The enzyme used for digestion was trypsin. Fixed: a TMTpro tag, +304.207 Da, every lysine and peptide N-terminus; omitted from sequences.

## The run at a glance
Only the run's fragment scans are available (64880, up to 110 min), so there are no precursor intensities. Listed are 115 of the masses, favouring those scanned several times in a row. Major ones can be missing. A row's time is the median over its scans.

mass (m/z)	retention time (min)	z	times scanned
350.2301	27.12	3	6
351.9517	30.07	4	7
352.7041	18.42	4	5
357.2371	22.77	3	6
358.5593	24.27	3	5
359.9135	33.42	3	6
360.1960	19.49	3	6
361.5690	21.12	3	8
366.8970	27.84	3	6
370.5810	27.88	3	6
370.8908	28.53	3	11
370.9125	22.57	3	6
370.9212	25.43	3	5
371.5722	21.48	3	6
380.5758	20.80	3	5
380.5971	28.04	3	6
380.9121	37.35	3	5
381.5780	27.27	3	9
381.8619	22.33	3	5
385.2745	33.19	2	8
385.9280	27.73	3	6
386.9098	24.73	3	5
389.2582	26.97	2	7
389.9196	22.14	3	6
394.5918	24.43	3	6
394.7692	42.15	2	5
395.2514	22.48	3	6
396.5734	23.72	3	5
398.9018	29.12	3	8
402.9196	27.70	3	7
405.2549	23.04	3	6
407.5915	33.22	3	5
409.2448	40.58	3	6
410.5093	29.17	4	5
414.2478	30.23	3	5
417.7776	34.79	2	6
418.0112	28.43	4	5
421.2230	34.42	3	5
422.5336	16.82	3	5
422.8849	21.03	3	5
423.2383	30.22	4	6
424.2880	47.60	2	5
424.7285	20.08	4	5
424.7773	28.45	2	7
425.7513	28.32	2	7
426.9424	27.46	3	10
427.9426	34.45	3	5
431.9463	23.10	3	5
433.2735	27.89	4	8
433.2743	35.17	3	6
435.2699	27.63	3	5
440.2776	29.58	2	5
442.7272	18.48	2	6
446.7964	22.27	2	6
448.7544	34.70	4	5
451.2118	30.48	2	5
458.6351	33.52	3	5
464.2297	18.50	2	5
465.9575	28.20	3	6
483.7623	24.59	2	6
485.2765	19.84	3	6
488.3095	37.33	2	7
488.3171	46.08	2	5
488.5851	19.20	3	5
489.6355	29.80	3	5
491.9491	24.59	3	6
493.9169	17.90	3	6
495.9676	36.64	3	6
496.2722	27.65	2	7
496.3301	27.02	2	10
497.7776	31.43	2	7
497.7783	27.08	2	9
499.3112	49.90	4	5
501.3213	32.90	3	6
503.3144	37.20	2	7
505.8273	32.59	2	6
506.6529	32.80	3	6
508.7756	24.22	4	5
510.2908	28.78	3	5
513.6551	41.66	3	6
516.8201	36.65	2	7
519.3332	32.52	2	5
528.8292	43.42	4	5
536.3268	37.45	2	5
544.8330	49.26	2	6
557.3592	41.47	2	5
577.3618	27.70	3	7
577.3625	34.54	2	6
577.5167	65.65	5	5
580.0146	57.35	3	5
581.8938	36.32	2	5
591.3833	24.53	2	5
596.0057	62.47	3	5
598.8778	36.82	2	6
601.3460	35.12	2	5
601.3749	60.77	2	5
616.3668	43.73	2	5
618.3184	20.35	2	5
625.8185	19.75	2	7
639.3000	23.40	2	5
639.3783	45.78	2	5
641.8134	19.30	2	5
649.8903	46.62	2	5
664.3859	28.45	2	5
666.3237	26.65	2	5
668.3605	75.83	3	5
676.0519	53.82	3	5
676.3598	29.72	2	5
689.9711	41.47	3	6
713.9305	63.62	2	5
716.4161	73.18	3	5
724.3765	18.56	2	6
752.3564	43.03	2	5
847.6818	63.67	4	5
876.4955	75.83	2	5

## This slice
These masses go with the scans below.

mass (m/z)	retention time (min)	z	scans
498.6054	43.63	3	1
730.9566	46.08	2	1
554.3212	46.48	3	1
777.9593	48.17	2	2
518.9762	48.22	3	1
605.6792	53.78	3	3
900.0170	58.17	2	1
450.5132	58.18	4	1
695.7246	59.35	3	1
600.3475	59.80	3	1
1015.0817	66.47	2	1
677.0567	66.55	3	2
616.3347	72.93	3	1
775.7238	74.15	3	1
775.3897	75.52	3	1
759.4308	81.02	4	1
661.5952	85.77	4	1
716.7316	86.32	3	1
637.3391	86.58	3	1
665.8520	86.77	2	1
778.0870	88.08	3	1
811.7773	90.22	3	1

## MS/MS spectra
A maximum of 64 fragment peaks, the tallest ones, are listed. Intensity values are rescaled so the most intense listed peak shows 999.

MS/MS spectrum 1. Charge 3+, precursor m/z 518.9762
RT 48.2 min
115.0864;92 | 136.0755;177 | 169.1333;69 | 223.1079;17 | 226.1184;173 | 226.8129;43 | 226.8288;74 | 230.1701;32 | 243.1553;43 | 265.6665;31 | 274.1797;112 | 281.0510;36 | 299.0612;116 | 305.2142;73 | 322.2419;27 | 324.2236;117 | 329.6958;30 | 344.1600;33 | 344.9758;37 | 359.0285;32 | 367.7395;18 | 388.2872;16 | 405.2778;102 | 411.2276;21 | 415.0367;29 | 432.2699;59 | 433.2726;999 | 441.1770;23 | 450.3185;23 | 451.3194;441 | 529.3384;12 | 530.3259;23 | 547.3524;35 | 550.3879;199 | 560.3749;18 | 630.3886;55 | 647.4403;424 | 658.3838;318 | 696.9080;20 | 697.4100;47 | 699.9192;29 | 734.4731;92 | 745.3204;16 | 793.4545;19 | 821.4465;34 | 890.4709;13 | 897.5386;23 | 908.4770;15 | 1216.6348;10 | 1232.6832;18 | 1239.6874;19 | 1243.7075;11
Call: QPQYSPVK (99%)
Interpreted peaks:
136.0755,Imm-Y
226.1184,internal PQ
305.2142,tag ion
324.2236,y3++
367.7395,y4++
405.2778,a1
433.2726,b1
451.3194,y1
530.3259,b2
550.3879,y2
630.3886,a3
647.4403,y3
658.3838,b3
734.4731,y4
793.4545,a4
821.4465,b4
890.4709,b5-H2O
897.5386,y5
908.4770,b5

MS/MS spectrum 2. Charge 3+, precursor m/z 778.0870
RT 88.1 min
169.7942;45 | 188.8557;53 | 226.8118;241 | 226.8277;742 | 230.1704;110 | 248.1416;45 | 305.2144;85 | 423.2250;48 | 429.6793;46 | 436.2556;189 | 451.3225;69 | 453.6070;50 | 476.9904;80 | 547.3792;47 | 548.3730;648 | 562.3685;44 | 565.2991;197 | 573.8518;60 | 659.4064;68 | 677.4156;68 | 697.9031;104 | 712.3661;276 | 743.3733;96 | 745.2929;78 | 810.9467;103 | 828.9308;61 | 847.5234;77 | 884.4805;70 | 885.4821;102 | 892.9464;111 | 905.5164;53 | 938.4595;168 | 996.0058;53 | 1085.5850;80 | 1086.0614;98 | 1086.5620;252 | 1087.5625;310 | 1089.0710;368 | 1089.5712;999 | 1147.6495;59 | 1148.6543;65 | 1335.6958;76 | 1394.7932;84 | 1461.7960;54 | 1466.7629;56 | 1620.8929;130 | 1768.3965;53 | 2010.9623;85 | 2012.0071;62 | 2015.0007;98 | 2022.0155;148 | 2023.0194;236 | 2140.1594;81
Call: no peptide assigned

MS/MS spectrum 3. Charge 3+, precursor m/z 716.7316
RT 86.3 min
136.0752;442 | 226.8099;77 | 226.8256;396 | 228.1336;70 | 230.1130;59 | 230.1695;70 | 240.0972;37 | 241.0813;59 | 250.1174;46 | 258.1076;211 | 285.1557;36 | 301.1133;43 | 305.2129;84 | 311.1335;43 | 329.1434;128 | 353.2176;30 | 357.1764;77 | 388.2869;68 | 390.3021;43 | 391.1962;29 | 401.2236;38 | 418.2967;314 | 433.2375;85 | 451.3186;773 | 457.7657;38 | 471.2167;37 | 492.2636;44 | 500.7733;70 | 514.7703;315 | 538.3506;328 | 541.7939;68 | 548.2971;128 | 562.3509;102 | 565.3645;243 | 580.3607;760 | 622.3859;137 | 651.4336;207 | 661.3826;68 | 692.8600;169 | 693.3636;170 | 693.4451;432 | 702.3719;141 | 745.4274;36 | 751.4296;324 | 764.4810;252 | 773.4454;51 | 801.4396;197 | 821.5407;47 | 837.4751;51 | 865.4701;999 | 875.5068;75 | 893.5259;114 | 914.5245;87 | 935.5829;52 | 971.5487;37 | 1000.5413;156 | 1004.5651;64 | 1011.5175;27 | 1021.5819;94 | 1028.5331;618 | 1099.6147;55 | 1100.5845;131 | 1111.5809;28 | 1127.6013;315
Call: LFGENYVQEALEK (99%)
Interpreted peaks:
136.0752,Imm-Y
228.1336,internal VQ
230.1130,internal QE-CO
240.0972,internal QE-H2O
258.1076,internal QE
301.1133,internal GEN
305.2129,tag ion
311.1335,internal QEA-H2O
329.1434,internal QEA
357.1764,internal VQE
390.3021,a1
391.1962,internal YVQ
418.2967,b1
451.3186,y1
562.3509,y2-H2O
565.3645,b2
580.3607,y2
622.3859,b3
693.4451,y3
751.4296,b4
764.4810,y4
837.4751,a5
865.4701,b5
875.5068,y5-H2O
893.5259,y5
1000.5413,a6
1021.5819,y6
1028.5331,b6
1127.6013,b7
Apparently also in the isolation window: NEPGVLGEINGLISK (3+, m/z 716.75): y2 538.3506, b2 548.2971, y3 651.4336, b4 702.3719, b5 801.4396, y5 821.5407, b6 914.5245, y6 935.5829, b7 971.5487, b8 1100.5845

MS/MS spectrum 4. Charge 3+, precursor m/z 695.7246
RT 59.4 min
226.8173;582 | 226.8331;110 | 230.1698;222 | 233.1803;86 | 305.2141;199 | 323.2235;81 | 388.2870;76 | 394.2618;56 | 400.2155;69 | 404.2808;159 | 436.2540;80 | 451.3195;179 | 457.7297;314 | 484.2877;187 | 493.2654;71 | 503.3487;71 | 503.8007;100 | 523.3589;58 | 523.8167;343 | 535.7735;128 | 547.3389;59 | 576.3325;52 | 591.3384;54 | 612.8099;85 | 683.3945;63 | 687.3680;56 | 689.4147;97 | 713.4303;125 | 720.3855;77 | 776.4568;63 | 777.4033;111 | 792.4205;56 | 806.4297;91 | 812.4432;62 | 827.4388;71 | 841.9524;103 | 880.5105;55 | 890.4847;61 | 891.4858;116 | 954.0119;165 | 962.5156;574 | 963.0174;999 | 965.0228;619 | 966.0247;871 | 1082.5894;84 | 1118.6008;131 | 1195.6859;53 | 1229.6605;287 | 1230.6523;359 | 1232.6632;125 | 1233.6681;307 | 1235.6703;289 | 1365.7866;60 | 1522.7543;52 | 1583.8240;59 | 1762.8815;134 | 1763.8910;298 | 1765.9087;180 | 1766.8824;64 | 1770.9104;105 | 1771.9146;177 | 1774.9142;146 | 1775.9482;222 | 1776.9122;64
Call: GTQEGLLDKMQTR (90%)
Interpreted peaks:
305.2141,tag ion
484.2877,y5++
591.3384,b3
683.3945,y9++
720.3855,b4
777.4033,b5
890.4847,b6
1082.5894,y6
1118.6008,b8
1195.6859,y7
1365.7866,y9

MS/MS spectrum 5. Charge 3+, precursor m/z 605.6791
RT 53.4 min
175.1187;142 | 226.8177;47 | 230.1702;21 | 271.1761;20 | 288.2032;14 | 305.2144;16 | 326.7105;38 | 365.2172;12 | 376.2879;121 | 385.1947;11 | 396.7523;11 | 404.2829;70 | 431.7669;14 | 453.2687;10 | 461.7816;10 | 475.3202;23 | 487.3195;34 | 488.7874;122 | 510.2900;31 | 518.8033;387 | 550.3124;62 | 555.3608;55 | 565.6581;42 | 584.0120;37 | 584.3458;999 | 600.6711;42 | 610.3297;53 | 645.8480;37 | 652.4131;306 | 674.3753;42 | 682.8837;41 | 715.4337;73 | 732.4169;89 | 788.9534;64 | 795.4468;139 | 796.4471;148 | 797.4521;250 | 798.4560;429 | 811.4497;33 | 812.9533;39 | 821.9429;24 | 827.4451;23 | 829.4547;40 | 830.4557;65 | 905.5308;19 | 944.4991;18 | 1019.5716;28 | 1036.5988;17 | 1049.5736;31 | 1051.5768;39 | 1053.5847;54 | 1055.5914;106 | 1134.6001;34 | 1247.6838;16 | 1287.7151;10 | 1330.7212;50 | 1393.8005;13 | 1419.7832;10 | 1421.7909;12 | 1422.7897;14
Call: VM(ox)IDNNRPPAVLR (99%)
Interpreted peaks:
175.1187,y1
271.1761,y2-NH3
288.2032,y2
305.2144,tag ion
326.7105,y6++
365.2172,internal PPAV
376.2879,a1
385.1947,internal NNR
404.2829,b1
453.2687,y8-NH3++
461.7816,y8++
487.3195,b2-CH4SO
510.2900,y9-NH3++
518.8033,y9++
555.3608,y5
584.3458,prec-CH4SO+++
652.4131,y6
715.4337,b4-CH4SO
905.5308,y8-NH3
1019.5716,y9-NH3
1036.5988,y9
1134.6001,y10-NH3
1247.6838,y11-NH3

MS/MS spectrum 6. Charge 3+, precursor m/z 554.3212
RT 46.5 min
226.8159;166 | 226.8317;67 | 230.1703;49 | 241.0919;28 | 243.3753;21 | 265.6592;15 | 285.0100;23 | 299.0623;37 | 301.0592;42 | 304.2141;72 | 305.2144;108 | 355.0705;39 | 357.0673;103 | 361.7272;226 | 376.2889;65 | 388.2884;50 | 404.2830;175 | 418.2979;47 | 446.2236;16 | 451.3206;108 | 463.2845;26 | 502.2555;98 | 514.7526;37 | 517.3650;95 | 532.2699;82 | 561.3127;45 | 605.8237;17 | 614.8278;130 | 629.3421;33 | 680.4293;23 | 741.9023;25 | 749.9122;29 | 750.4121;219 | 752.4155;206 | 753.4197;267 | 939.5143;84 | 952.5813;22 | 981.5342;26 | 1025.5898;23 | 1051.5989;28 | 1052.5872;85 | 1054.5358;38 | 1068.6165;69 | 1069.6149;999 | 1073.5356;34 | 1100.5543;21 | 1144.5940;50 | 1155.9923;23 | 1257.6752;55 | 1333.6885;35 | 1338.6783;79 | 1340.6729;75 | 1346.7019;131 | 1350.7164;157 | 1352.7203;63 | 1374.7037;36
Call: VIYGSDDRK (99%)
Interpreted peaks:
304.2141,y2++
305.2144,tag ion
361.7272,y3++
376.2889,a1
404.2830,b1
451.3206,y1
517.3650,b2
605.8237,b8++
629.3421,y8++
680.4293,b3
939.5143,b6
981.5342,y6
1054.5358,b7
1144.5940,y7
1257.6752,y8

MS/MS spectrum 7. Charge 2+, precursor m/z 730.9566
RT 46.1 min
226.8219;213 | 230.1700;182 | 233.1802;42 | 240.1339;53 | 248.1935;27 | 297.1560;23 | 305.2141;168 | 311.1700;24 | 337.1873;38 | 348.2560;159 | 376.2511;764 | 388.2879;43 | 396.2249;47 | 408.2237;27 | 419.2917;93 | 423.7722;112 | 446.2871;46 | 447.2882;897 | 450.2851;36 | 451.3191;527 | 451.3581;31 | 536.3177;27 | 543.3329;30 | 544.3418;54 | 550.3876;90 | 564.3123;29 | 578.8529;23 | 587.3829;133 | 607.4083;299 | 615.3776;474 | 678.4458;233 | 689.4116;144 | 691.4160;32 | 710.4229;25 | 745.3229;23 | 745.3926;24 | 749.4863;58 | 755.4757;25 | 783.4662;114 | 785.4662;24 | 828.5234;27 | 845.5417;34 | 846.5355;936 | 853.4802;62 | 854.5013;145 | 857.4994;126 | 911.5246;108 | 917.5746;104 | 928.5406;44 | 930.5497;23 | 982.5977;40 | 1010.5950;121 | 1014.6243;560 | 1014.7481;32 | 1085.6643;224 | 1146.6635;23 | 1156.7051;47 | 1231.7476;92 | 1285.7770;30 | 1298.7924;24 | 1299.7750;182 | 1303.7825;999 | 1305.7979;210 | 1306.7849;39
Call: AAPAPAAGVK (99%)
Interpreted peaks:
240.1339,internal APA
297.1560,internal PAAG
305.2141,tag ion
311.1700,internal APAA
337.1873,internal APAP
348.2560,a1
376.2511,b1
396.2249,internal PAAGV
408.2237,internal PAPAA
419.2917,a2
423.7722,y6++
447.2882,b2
451.3191,y1
543.3329,y9++
544.3418,b3
550.3876,y2
587.3829,a4
607.4083,y3
615.3776,b4
678.4458,y4
749.4863,y5
755.4757,a6
783.4662,b6
846.5355,y6
854.5013,b7
911.5246,b8
917.5746,y7
982.5977,a9
1010.5950,b9
1014.6243,y8
1085.6643,y9

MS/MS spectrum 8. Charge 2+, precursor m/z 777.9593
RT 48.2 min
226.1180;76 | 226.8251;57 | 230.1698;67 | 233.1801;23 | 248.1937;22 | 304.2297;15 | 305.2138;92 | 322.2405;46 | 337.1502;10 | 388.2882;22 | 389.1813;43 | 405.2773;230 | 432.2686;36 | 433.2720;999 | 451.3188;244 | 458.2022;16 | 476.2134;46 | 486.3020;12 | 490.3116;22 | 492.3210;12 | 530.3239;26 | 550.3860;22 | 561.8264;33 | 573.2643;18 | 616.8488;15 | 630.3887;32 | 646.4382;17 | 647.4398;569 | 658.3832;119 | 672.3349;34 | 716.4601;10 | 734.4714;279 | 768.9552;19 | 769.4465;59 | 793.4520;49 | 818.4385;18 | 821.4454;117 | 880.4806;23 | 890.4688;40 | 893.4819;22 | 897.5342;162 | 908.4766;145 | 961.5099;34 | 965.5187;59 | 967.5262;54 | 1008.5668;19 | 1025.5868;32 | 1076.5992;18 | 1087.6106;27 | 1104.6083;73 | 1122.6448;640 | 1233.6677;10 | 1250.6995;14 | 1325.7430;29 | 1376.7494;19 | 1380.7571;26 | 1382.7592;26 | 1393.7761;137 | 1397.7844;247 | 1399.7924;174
Same neutral mass as scan 1, at another charge and at about the same time. The peaks in common include that scan's b3, b4, b5, y1, y2, y3, y4 and y5.
Call: QPQYSPVK (99%)
Interpreted peaks:
226.1180,internal PQ
305.2138,tag ion
389.1813,internal PQY
405.2773,a1
433.2720,b1
451.3188,y1
476.2134,internal PQYS
530.3239,b2
550.3860,y2
561.8264,y7++
573.2643,internal PQYSP
630.3887,a3
647.4398,y3
658.3832,b3
672.3349,internal PQYSPV
716.4601,y4-H2O
734.4714,y4
768.9552,prec-H2O++
769.4465,prec-NH3++
793.4520,a4
821.4454,b4
880.4806,a5
890.4688,b5-H2O
897.5342,y5
908.4766,b5
1008.5668,y6-NH3
1025.5868,y6
1076.5992,a7
1104.6083,b7
1122.6448,y7

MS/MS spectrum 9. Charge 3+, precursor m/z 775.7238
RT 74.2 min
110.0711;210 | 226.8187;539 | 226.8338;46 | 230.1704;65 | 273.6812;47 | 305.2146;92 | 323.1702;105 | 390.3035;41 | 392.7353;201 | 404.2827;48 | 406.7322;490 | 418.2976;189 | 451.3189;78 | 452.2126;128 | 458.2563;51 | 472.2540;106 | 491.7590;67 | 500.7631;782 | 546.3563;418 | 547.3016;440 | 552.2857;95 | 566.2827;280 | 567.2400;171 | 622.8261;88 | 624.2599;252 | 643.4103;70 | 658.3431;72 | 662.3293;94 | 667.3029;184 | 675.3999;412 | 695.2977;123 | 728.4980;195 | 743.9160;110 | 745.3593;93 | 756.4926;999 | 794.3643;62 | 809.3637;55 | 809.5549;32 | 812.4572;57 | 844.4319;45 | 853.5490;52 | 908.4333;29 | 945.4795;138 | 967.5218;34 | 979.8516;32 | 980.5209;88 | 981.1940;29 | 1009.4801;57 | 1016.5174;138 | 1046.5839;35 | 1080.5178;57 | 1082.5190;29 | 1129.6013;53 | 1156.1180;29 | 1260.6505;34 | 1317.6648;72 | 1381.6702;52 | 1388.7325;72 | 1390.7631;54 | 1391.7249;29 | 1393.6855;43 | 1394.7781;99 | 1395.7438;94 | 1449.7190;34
Call: VVGDHMGMLATVM(ox)N(deam)GLAMR selected as M+1 (90%)
Interpreted peaks:
110.0711,Imm-H
305.2146,tag ion
404.2827,b1
406.7322,b5++
472.2540,b6++
491.7590,b7-H2O++
500.7631,b7++
547.3016,y5
566.2827,b8++
622.8261,b9++
658.3431,b10++
662.3293,y6
675.3999,b4
809.3637,y7
812.4572,b5
844.4319,y8-CH4SO
908.4333,y8
945.4795,y9-CH4SO
1009.4801,y9
1016.5174,y10-CH4SO
1080.5178,y10
1129.6013,y11-CH4SO
1260.6505,y12-CH4SO
1317.6648,y13-CH4SO
1381.6702,y13

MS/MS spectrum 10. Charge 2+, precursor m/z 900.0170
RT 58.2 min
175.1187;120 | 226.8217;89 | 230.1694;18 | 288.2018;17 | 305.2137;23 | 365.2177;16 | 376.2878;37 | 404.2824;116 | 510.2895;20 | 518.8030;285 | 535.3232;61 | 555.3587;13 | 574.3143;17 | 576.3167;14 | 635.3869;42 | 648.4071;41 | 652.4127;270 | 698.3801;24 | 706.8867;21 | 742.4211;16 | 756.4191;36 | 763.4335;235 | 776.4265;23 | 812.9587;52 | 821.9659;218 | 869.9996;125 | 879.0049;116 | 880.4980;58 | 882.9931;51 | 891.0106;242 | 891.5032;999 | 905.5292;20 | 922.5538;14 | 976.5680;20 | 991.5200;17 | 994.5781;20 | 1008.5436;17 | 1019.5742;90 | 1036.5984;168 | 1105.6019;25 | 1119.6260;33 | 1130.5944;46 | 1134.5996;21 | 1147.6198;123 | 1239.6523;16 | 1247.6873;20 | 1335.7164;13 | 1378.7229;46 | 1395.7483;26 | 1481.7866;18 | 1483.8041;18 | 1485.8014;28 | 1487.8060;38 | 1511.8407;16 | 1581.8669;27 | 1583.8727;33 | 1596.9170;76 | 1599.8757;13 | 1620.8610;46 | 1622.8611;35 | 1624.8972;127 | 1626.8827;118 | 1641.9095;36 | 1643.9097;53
Relative to scan 5, the neutral mass is about 16.00 Da lighter. The peaks in common include scan 5's b1, y1, y2, y5, y6, y9 and y9++.
Call: VMIDNNRPPAVLR (99%)
Interpreted peaks:
175.1187,y1
288.2018,y2
305.2137,tag ion
365.2177,internal PPAV
376.2878,a1
404.2824,b1
510.2895,y9-NH3++
518.8030,y9++
535.3232,b2
555.3587,y5
574.3143,b7++
576.3167,y10++
635.3869,y6-NH3
648.4071,b3
652.4127,y6
698.3801,y12++
706.8867,b10++
756.4191,b11++
763.4335,b4
812.9587,b12++
891.0106,prec-H2O++
891.5032,prec-NH3++
905.5292,y8-NH3
922.5538,y8
991.5200,b6
1019.5742,y9-NH3
1036.5984,y9
1119.6260,a7
1130.5944,b7-NH3
1134.5996,y10-NH3
1147.6198,b7
1247.6873,y11-NH3
1378.7229,y12-NH3
1395.7483,y12
1511.8407,b11

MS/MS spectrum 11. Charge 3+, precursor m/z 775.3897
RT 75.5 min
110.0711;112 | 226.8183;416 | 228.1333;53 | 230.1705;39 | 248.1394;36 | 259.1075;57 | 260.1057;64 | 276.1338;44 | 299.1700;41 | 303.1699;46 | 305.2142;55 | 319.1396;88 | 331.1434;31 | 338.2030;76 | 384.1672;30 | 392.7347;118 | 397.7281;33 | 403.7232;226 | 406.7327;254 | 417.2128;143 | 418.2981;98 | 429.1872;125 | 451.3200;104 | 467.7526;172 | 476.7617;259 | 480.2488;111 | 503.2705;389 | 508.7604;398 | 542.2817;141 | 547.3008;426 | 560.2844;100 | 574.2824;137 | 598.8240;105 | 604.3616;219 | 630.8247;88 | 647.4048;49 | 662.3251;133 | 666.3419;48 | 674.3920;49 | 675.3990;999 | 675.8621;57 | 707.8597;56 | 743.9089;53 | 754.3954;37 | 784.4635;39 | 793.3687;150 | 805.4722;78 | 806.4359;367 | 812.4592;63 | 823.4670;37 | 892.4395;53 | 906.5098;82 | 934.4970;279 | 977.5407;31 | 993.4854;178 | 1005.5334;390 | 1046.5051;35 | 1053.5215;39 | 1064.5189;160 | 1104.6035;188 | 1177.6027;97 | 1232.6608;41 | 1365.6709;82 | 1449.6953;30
Call: VVGDHM(ox)GMLATVMN(deam)GLAMR (99%)
Interpreted peaks:
110.0711,Imm-H
305.2142,tag ion
397.7281,b5-H2O++
406.7327,b5++
480.2488,b6++
508.7604,b7++
547.3008,y5
574.2824,b8++
630.8247,b9++
647.4048,a4
662.3251,y6
666.3419,b10++
675.3990,b4
707.8597,b11-H2O++
784.4635,a5
793.3687,y7
812.4592,b5
892.4395,y8
993.4854,y9
1046.5051,y10-H2O
1064.5189,y10
1177.6027,y11
1365.6709,y13

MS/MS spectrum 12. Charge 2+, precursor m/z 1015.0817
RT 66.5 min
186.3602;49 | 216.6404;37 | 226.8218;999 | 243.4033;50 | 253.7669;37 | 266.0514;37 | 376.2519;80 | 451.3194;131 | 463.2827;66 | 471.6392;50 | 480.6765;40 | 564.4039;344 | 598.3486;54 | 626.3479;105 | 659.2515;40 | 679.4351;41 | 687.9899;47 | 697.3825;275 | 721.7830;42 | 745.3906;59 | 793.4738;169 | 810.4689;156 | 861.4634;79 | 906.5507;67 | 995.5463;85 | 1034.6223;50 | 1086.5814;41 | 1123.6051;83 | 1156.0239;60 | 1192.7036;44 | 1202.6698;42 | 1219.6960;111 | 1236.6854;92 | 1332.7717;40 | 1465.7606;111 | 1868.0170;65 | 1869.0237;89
Call: ASYAIGQQIGGN(deam)LK (99%)
Interpreted peaks:
376.2519,b1
451.3194,y1
463.2827,b2
564.4039,y2
598.3486,a3
626.3479,b3
679.4351,y3
697.3825,b4
793.4738,y5
810.4689,b5
906.5507,y6
995.5463,b7
1034.6223,y7
1123.6051,b8
1202.6698,y9-NH3
1219.6960,y9
1236.6854,b9
1332.7717,y10
1465.7606,b12

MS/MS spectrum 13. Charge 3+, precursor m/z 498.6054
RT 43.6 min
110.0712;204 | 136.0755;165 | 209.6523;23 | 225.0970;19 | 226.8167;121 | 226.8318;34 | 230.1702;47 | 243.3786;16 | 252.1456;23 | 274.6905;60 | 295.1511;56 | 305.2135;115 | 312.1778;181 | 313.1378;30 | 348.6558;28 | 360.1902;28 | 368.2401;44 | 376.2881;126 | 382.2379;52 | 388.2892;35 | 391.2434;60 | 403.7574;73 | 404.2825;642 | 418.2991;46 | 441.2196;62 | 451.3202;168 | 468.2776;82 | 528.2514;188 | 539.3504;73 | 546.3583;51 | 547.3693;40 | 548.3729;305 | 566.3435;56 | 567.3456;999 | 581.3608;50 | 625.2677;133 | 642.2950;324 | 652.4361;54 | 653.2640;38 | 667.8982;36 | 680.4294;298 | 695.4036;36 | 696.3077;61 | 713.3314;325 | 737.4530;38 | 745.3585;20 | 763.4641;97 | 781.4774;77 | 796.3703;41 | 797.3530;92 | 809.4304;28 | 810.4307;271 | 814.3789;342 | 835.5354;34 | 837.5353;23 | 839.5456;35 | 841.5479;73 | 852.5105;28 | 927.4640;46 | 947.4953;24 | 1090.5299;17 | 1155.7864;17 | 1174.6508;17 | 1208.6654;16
Call: VYLTANSEHR (99%)
Interpreted peaks:
110.0712,Imm-H
136.0755,Imm-Y
295.1511,y2-NH3
305.2135,tag ion
312.1778,y2
313.1378,y5-NH3++
348.6558,y6-NH3++
376.2881,a1
404.2825,b1
441.2196,y3
528.2514,y4
539.3504,a2
567.3456,b2
625.2677,y5-NH3
642.2950,y5
652.4361,a3
680.4294,b3
696.3077,y6-NH3
713.3314,y6
763.4641,b4-H2O
781.4774,b4
796.3703,y7-H2O
797.3530,y7-NH3
814.3789,y7
852.5105,b5
927.4640,y8
1090.5299,y9

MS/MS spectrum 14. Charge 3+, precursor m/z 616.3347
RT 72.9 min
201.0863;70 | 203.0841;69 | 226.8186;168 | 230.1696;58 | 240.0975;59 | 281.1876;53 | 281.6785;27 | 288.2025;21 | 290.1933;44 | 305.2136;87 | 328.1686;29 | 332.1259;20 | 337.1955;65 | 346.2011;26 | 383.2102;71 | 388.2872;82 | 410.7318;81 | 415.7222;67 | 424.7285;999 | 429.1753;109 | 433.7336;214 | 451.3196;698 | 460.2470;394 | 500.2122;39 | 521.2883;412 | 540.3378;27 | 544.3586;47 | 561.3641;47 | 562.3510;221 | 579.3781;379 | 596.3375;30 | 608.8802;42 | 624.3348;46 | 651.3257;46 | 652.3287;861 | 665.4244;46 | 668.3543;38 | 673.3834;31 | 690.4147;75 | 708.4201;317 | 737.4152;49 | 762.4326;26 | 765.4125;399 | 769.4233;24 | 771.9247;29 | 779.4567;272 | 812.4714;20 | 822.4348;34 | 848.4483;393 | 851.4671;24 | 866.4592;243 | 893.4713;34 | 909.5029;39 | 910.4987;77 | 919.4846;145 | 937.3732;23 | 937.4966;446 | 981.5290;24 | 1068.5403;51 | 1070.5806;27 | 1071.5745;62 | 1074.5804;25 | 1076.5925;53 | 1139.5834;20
Call: TDMLTAMAEQK (99%)
Interpreted peaks:
201.0863,internal AE
203.0841,internal AM
281.6785,y2-NH3++
290.1933,y2++
305.2136,tag ion
332.1259,internal MAE
346.2011,y3-NH3++
451.3196,y1
521.2883,b2
561.3641,y2-H2O
562.3510,y2-NH3
579.3781,y2
624.3348,a3
652.3287,b3
690.4147,y3-H2O
708.4201,y3
737.4152,a4
762.4326,y4-NH3
765.4125,b4
779.4567,y4
848.4483,b5-H2O
866.4592,b5
893.4713,y5-NH3
909.5029,a6
910.4987,y5
919.4846,b6-H2O
937.4966,b6
981.5290,y6
1068.5403,b7
1139.5834,b8

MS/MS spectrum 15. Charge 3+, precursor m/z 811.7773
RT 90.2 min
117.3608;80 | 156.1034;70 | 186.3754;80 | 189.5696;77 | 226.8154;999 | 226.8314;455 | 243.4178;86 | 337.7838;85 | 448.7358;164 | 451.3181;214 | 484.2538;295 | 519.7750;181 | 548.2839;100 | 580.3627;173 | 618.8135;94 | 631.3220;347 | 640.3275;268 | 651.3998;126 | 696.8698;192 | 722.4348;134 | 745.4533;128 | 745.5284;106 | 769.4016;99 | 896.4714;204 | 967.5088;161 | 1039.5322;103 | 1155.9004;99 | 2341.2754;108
Call: YDEALAAGTTLVAMAAEK (90%)
Interpreted peaks:
451.3181,y1
580.3627,y2
651.3998,y3
722.4348,y4
896.4714,b5
967.5088,b6

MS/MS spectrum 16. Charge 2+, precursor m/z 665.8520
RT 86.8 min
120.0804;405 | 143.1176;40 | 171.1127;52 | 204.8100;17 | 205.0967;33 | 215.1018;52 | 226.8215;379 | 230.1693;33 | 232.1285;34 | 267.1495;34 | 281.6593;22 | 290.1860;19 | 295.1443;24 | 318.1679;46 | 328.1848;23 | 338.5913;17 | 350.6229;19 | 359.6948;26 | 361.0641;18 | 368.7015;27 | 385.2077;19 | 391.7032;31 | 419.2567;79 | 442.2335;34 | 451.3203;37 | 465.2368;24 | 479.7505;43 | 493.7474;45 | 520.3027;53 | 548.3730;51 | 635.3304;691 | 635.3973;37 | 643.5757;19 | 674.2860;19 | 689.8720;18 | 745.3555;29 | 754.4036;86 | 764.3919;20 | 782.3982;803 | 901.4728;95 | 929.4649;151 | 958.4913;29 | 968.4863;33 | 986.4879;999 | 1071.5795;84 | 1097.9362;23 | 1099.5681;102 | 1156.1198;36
Call: NTDFFGLVN (99%)
Interpreted peaks:
120.0804,Imm-F
143.1176,internal GL-CO
171.1127,internal GL
205.0967,internal FG
215.1018,y2-NH3
232.1285,y2
267.1495,internal FF-CO
295.1443,internal FF
328.1848,y3-NH3
385.2077,y4-NH3
419.2567,b1
520.3027,b2
635.3304,b3
754.4036,a4
764.3919,b4-H2O
782.3982,b4
901.4728,a5
929.4649,b5
958.4913,a6
986.4879,b6
1071.5795,a7
1099.5681,b7

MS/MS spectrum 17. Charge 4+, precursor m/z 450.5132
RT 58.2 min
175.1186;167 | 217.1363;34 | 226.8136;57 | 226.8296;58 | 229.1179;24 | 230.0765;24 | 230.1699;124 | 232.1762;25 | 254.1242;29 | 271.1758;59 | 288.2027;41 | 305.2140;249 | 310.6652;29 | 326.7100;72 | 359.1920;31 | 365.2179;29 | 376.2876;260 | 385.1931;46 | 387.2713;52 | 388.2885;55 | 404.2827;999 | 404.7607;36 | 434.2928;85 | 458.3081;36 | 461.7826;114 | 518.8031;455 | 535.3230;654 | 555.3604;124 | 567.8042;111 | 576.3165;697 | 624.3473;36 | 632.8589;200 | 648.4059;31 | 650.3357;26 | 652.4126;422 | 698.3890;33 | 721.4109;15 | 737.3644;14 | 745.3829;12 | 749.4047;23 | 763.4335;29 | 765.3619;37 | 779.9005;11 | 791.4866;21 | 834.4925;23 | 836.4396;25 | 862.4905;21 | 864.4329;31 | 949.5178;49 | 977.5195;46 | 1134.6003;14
The same neutral mass as scan 10, in a different charge state and at about the same time. Recurring here: scan 10's b3, b4, y1, y2, y5, y6, y9++ and y10++.
Call: VMIDNNRPPAVLR (99%)
Interpreted peaks:
175.1186,y1
229.1179,internal ID
230.0765,internal DN
271.1758,y2-NH3
288.2027,y2
305.2140,tag ion
326.7100,y6++
365.2179,internal PPAV
376.2876,a1
385.1931,internal NNR
387.2713,y3
404.2827,b1
404.7607,y7++
458.3081,y4
461.7826,y8++
518.8031,y9++
535.3230,b2
555.3604,y5
567.8042,y10-NH3++
576.3165,y10++
624.3473,y11-NH3++
632.8589,y11++
648.4059,b3
652.4126,y6
763.4335,b4
791.4866,y7-NH3
1134.6003,y10-NH3

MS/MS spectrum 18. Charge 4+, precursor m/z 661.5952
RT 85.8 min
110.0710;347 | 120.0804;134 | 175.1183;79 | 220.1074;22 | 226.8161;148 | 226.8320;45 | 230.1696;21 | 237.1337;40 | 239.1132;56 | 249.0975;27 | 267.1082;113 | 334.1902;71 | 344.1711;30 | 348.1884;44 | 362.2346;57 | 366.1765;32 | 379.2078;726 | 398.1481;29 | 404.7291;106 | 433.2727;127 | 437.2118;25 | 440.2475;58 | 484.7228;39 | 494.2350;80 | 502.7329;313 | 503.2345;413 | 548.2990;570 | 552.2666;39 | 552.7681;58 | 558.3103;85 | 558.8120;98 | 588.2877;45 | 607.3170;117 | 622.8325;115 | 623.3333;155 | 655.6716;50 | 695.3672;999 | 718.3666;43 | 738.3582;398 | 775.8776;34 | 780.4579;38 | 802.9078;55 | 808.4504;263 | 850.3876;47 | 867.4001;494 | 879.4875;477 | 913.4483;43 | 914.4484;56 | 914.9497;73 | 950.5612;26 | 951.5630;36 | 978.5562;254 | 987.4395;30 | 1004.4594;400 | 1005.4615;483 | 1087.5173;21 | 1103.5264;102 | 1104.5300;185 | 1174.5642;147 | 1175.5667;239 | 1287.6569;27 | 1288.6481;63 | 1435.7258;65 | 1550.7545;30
Call: unknown

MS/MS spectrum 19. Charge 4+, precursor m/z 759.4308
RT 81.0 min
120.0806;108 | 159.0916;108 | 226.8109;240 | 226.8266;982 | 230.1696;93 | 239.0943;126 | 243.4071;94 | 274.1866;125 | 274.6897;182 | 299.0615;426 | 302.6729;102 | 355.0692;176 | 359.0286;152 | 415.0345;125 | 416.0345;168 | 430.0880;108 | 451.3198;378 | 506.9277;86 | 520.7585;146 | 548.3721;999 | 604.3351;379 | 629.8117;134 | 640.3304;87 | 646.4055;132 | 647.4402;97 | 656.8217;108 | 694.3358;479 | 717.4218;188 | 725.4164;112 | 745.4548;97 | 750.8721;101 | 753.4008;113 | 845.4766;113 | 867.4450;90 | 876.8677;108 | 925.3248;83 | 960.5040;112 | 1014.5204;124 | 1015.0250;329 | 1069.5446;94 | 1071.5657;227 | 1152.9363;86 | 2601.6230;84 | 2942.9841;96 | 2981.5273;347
Call: ANNIQN(deam)GKFDTTDLVFVPK (99%)
Interpreted peaks:
120.0806,Imm-F
274.6897,y2++
451.3198,y1
548.3721,y2
604.3351,b3
647.4402,y3
717.4218,b4
725.4164,b8++
845.4766,b5
960.5040,b6
1015.0250,b13++
1071.5657,b14++

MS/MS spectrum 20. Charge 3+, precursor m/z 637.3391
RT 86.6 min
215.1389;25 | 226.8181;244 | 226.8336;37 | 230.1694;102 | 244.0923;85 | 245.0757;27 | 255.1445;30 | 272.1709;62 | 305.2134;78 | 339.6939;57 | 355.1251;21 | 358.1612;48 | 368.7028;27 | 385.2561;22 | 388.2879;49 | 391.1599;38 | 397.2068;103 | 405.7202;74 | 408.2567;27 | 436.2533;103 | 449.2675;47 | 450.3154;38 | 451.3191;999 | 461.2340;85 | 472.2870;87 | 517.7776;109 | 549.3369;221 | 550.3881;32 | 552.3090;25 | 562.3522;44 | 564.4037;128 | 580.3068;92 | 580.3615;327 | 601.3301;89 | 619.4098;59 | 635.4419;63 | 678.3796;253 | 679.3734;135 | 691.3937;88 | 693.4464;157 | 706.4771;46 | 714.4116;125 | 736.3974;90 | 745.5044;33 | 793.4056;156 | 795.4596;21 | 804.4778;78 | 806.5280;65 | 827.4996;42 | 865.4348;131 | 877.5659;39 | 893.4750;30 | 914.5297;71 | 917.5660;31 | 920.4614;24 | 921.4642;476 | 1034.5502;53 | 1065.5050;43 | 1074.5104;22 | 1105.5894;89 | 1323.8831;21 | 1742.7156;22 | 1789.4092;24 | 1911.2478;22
Call: GSMVGEMSLLESLPR (99%)
Interpreted peaks:
255.1445,y2-NH3
272.1709,y2
305.2134,tag ion
385.2561,y3
449.2675,b2
472.2870,y4
552.3090,a3
580.3068,b3
601.3301,y5
679.3734,b4
714.4116,y6
736.3974,b5
827.4996,y7
865.4348,b6
914.5297,y8
1065.5050,b8-H2O

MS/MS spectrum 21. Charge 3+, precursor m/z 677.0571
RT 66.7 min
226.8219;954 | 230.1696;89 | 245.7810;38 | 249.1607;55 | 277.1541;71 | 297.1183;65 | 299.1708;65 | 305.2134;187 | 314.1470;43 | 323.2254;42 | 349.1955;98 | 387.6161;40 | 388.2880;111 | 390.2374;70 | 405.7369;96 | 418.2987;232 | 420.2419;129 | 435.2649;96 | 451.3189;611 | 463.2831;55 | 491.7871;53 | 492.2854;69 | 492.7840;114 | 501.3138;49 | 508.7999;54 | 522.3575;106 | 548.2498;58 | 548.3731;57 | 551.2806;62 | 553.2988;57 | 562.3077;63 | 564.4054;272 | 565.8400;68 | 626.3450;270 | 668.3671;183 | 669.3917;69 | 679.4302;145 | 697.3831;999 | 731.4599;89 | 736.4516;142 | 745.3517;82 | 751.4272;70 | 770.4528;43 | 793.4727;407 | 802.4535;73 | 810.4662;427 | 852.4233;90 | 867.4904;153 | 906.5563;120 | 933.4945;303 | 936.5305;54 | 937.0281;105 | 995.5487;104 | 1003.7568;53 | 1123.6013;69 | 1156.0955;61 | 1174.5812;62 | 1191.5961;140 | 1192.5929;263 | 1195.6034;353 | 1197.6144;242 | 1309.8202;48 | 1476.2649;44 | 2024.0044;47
The same neutral mass as scan 12, in a different charge state and at about the same time. Recurring here: that scan's b5, b7, b8, y1, y2, y3, y5 and y6.
Call: ASYAIGQQIGGN(deam)LK (99%)
Interpreted peaks:
299.1708,internal IGQ
305.2134,tag ion
314.1470,internal GQQ
451.3189,y1
463.2831,b2
564.4054,y2
626.3450,b3
669.3917,a4
679.4302,y3
697.3831,b4
736.4516,y4
793.4727,y5
810.4662,b5
867.4904,b6
906.5563,y6
995.5487,b7
1123.6013,b8

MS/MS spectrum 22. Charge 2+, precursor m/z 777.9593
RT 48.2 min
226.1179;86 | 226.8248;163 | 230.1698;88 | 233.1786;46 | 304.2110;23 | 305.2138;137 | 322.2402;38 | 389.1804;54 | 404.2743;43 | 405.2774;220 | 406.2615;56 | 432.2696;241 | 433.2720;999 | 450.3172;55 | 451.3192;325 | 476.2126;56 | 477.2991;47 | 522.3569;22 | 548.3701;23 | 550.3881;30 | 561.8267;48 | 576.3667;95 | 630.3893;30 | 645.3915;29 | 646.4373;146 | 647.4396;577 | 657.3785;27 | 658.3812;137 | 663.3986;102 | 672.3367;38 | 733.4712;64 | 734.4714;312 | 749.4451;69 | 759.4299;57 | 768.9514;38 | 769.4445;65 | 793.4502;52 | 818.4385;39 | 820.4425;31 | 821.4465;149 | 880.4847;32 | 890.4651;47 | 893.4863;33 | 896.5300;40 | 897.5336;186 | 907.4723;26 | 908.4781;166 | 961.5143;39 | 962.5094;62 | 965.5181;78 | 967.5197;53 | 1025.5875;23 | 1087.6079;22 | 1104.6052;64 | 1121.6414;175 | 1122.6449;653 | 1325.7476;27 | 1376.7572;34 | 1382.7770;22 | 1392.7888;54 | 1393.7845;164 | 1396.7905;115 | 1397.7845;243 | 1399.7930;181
Same precursor as scan 8 and at about the same time. Recurring here: scan 8's y1, y2, y3, y4, y5, y6, y7 and y7++.
Call: QPQYSPVK (99%)
Interpreted peaks:
226.1179,internal PQ
305.2138,tag ion
389.1804,internal PQY
405.2774,a1
433.2720,b1
451.3192,y1
476.2126,internal PQYS
550.3881,y2
561.8267,y7++
630.3893,a3
647.4396,y3
658.3812,b3
672.3367,internal PQYSPV
734.4714,y4
768.9514,prec-H2O++
769.4445,prec-NH3++
793.4502,a4
821.4465,b4
880.4847,a5
890.4651,b5-H2O
897.5336,y5
908.4781,b5
1025.5875,y6
1104.6052,b7
1122.6449,y7

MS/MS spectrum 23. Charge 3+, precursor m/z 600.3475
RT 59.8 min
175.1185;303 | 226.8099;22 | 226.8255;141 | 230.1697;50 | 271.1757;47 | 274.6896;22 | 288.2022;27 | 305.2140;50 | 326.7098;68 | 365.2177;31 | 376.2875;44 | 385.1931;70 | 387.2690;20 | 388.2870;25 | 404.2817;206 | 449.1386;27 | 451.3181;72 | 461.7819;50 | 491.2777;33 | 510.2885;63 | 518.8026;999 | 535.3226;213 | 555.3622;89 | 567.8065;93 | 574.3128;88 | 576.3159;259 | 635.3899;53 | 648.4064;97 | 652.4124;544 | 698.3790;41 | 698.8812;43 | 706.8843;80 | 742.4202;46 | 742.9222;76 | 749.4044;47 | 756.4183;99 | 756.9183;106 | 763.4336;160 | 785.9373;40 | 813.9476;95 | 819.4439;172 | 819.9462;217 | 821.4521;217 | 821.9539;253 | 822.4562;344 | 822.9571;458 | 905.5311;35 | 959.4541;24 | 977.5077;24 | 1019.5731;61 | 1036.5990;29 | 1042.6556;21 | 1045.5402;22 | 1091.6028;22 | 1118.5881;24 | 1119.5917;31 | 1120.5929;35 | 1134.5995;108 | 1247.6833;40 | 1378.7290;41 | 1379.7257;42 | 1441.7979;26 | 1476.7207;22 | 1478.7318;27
Same neutral mass as scan 10, at another charge, but 2 min later. Recurring here: scan 10's y1, y2, y5, y6, y9, y9++, y10++ and y12++.
Call: VMIDNNRPPAVLR (99%)
Interpreted peaks:
175.1185,y1
271.1757,y2-NH3
288.2022,y2
305.2140,tag ion
326.7098,y6++
365.2177,internal PPAV
376.2875,a1
385.1931,internal NNR
387.2690,y3
404.2817,b1
461.7819,y8++
510.2885,y9-NH3++
518.8026,y9++
535.3226,b2
555.3622,y5
567.8065,y10-NH3++
574.3128,b7++
576.3159,y10++
635.3899,y6-NH3
648.4064,b3
652.4124,y6
698.3790,y12++
698.8812,y12++ isotope
706.8843,b10++
756.4183,b11++
756.9183,b11++ isotope
763.4336,b4
905.5311,y8-NH3
1019.5731,y9-NH3
1036.5990,y9
1134.5995,y10-NH3
1247.6833,y11-NH3
1378.7290,y12-NH3
1379.7257,y12-NH3 isotope

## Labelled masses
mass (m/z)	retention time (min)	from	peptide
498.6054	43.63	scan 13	VYLTANSEHR
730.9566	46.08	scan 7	AAPAPAAGVK
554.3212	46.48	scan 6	VIYGSDDRK
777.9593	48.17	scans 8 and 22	QPQYSPVK
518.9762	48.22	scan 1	QPQYSPVK
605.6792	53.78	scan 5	VM(ox)IDNNRPPAVLR
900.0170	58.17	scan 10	VMIDNNRPPAVLR
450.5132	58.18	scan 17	VMIDNNRPPAVLR
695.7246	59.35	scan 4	GTQEGLLDKMQTR
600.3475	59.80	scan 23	VMIDNNRPPAVLR
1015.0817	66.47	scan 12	ASYAIGQQIGGN(deam)LK
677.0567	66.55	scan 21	ASYAIGQQIGGN(deam)LK
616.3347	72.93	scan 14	TDMLTAMAEQK
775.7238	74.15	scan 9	VVGDHMGMLATVM(ox)N(deam)GLAMR selected as M+1
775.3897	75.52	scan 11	VVGDHM(ox)GMLATVMN(deam)GLAMR
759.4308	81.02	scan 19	ANNIQN(deam)GKFDTTDLVFVPK
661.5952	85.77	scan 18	unknown
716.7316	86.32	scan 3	LFGENYVQEALEK
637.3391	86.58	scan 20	GSMVGEMSLLESLPR
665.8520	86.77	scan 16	NTDFFGLVN
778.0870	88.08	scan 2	unknown
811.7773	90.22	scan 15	YDEALAAGTTLVAMAAEK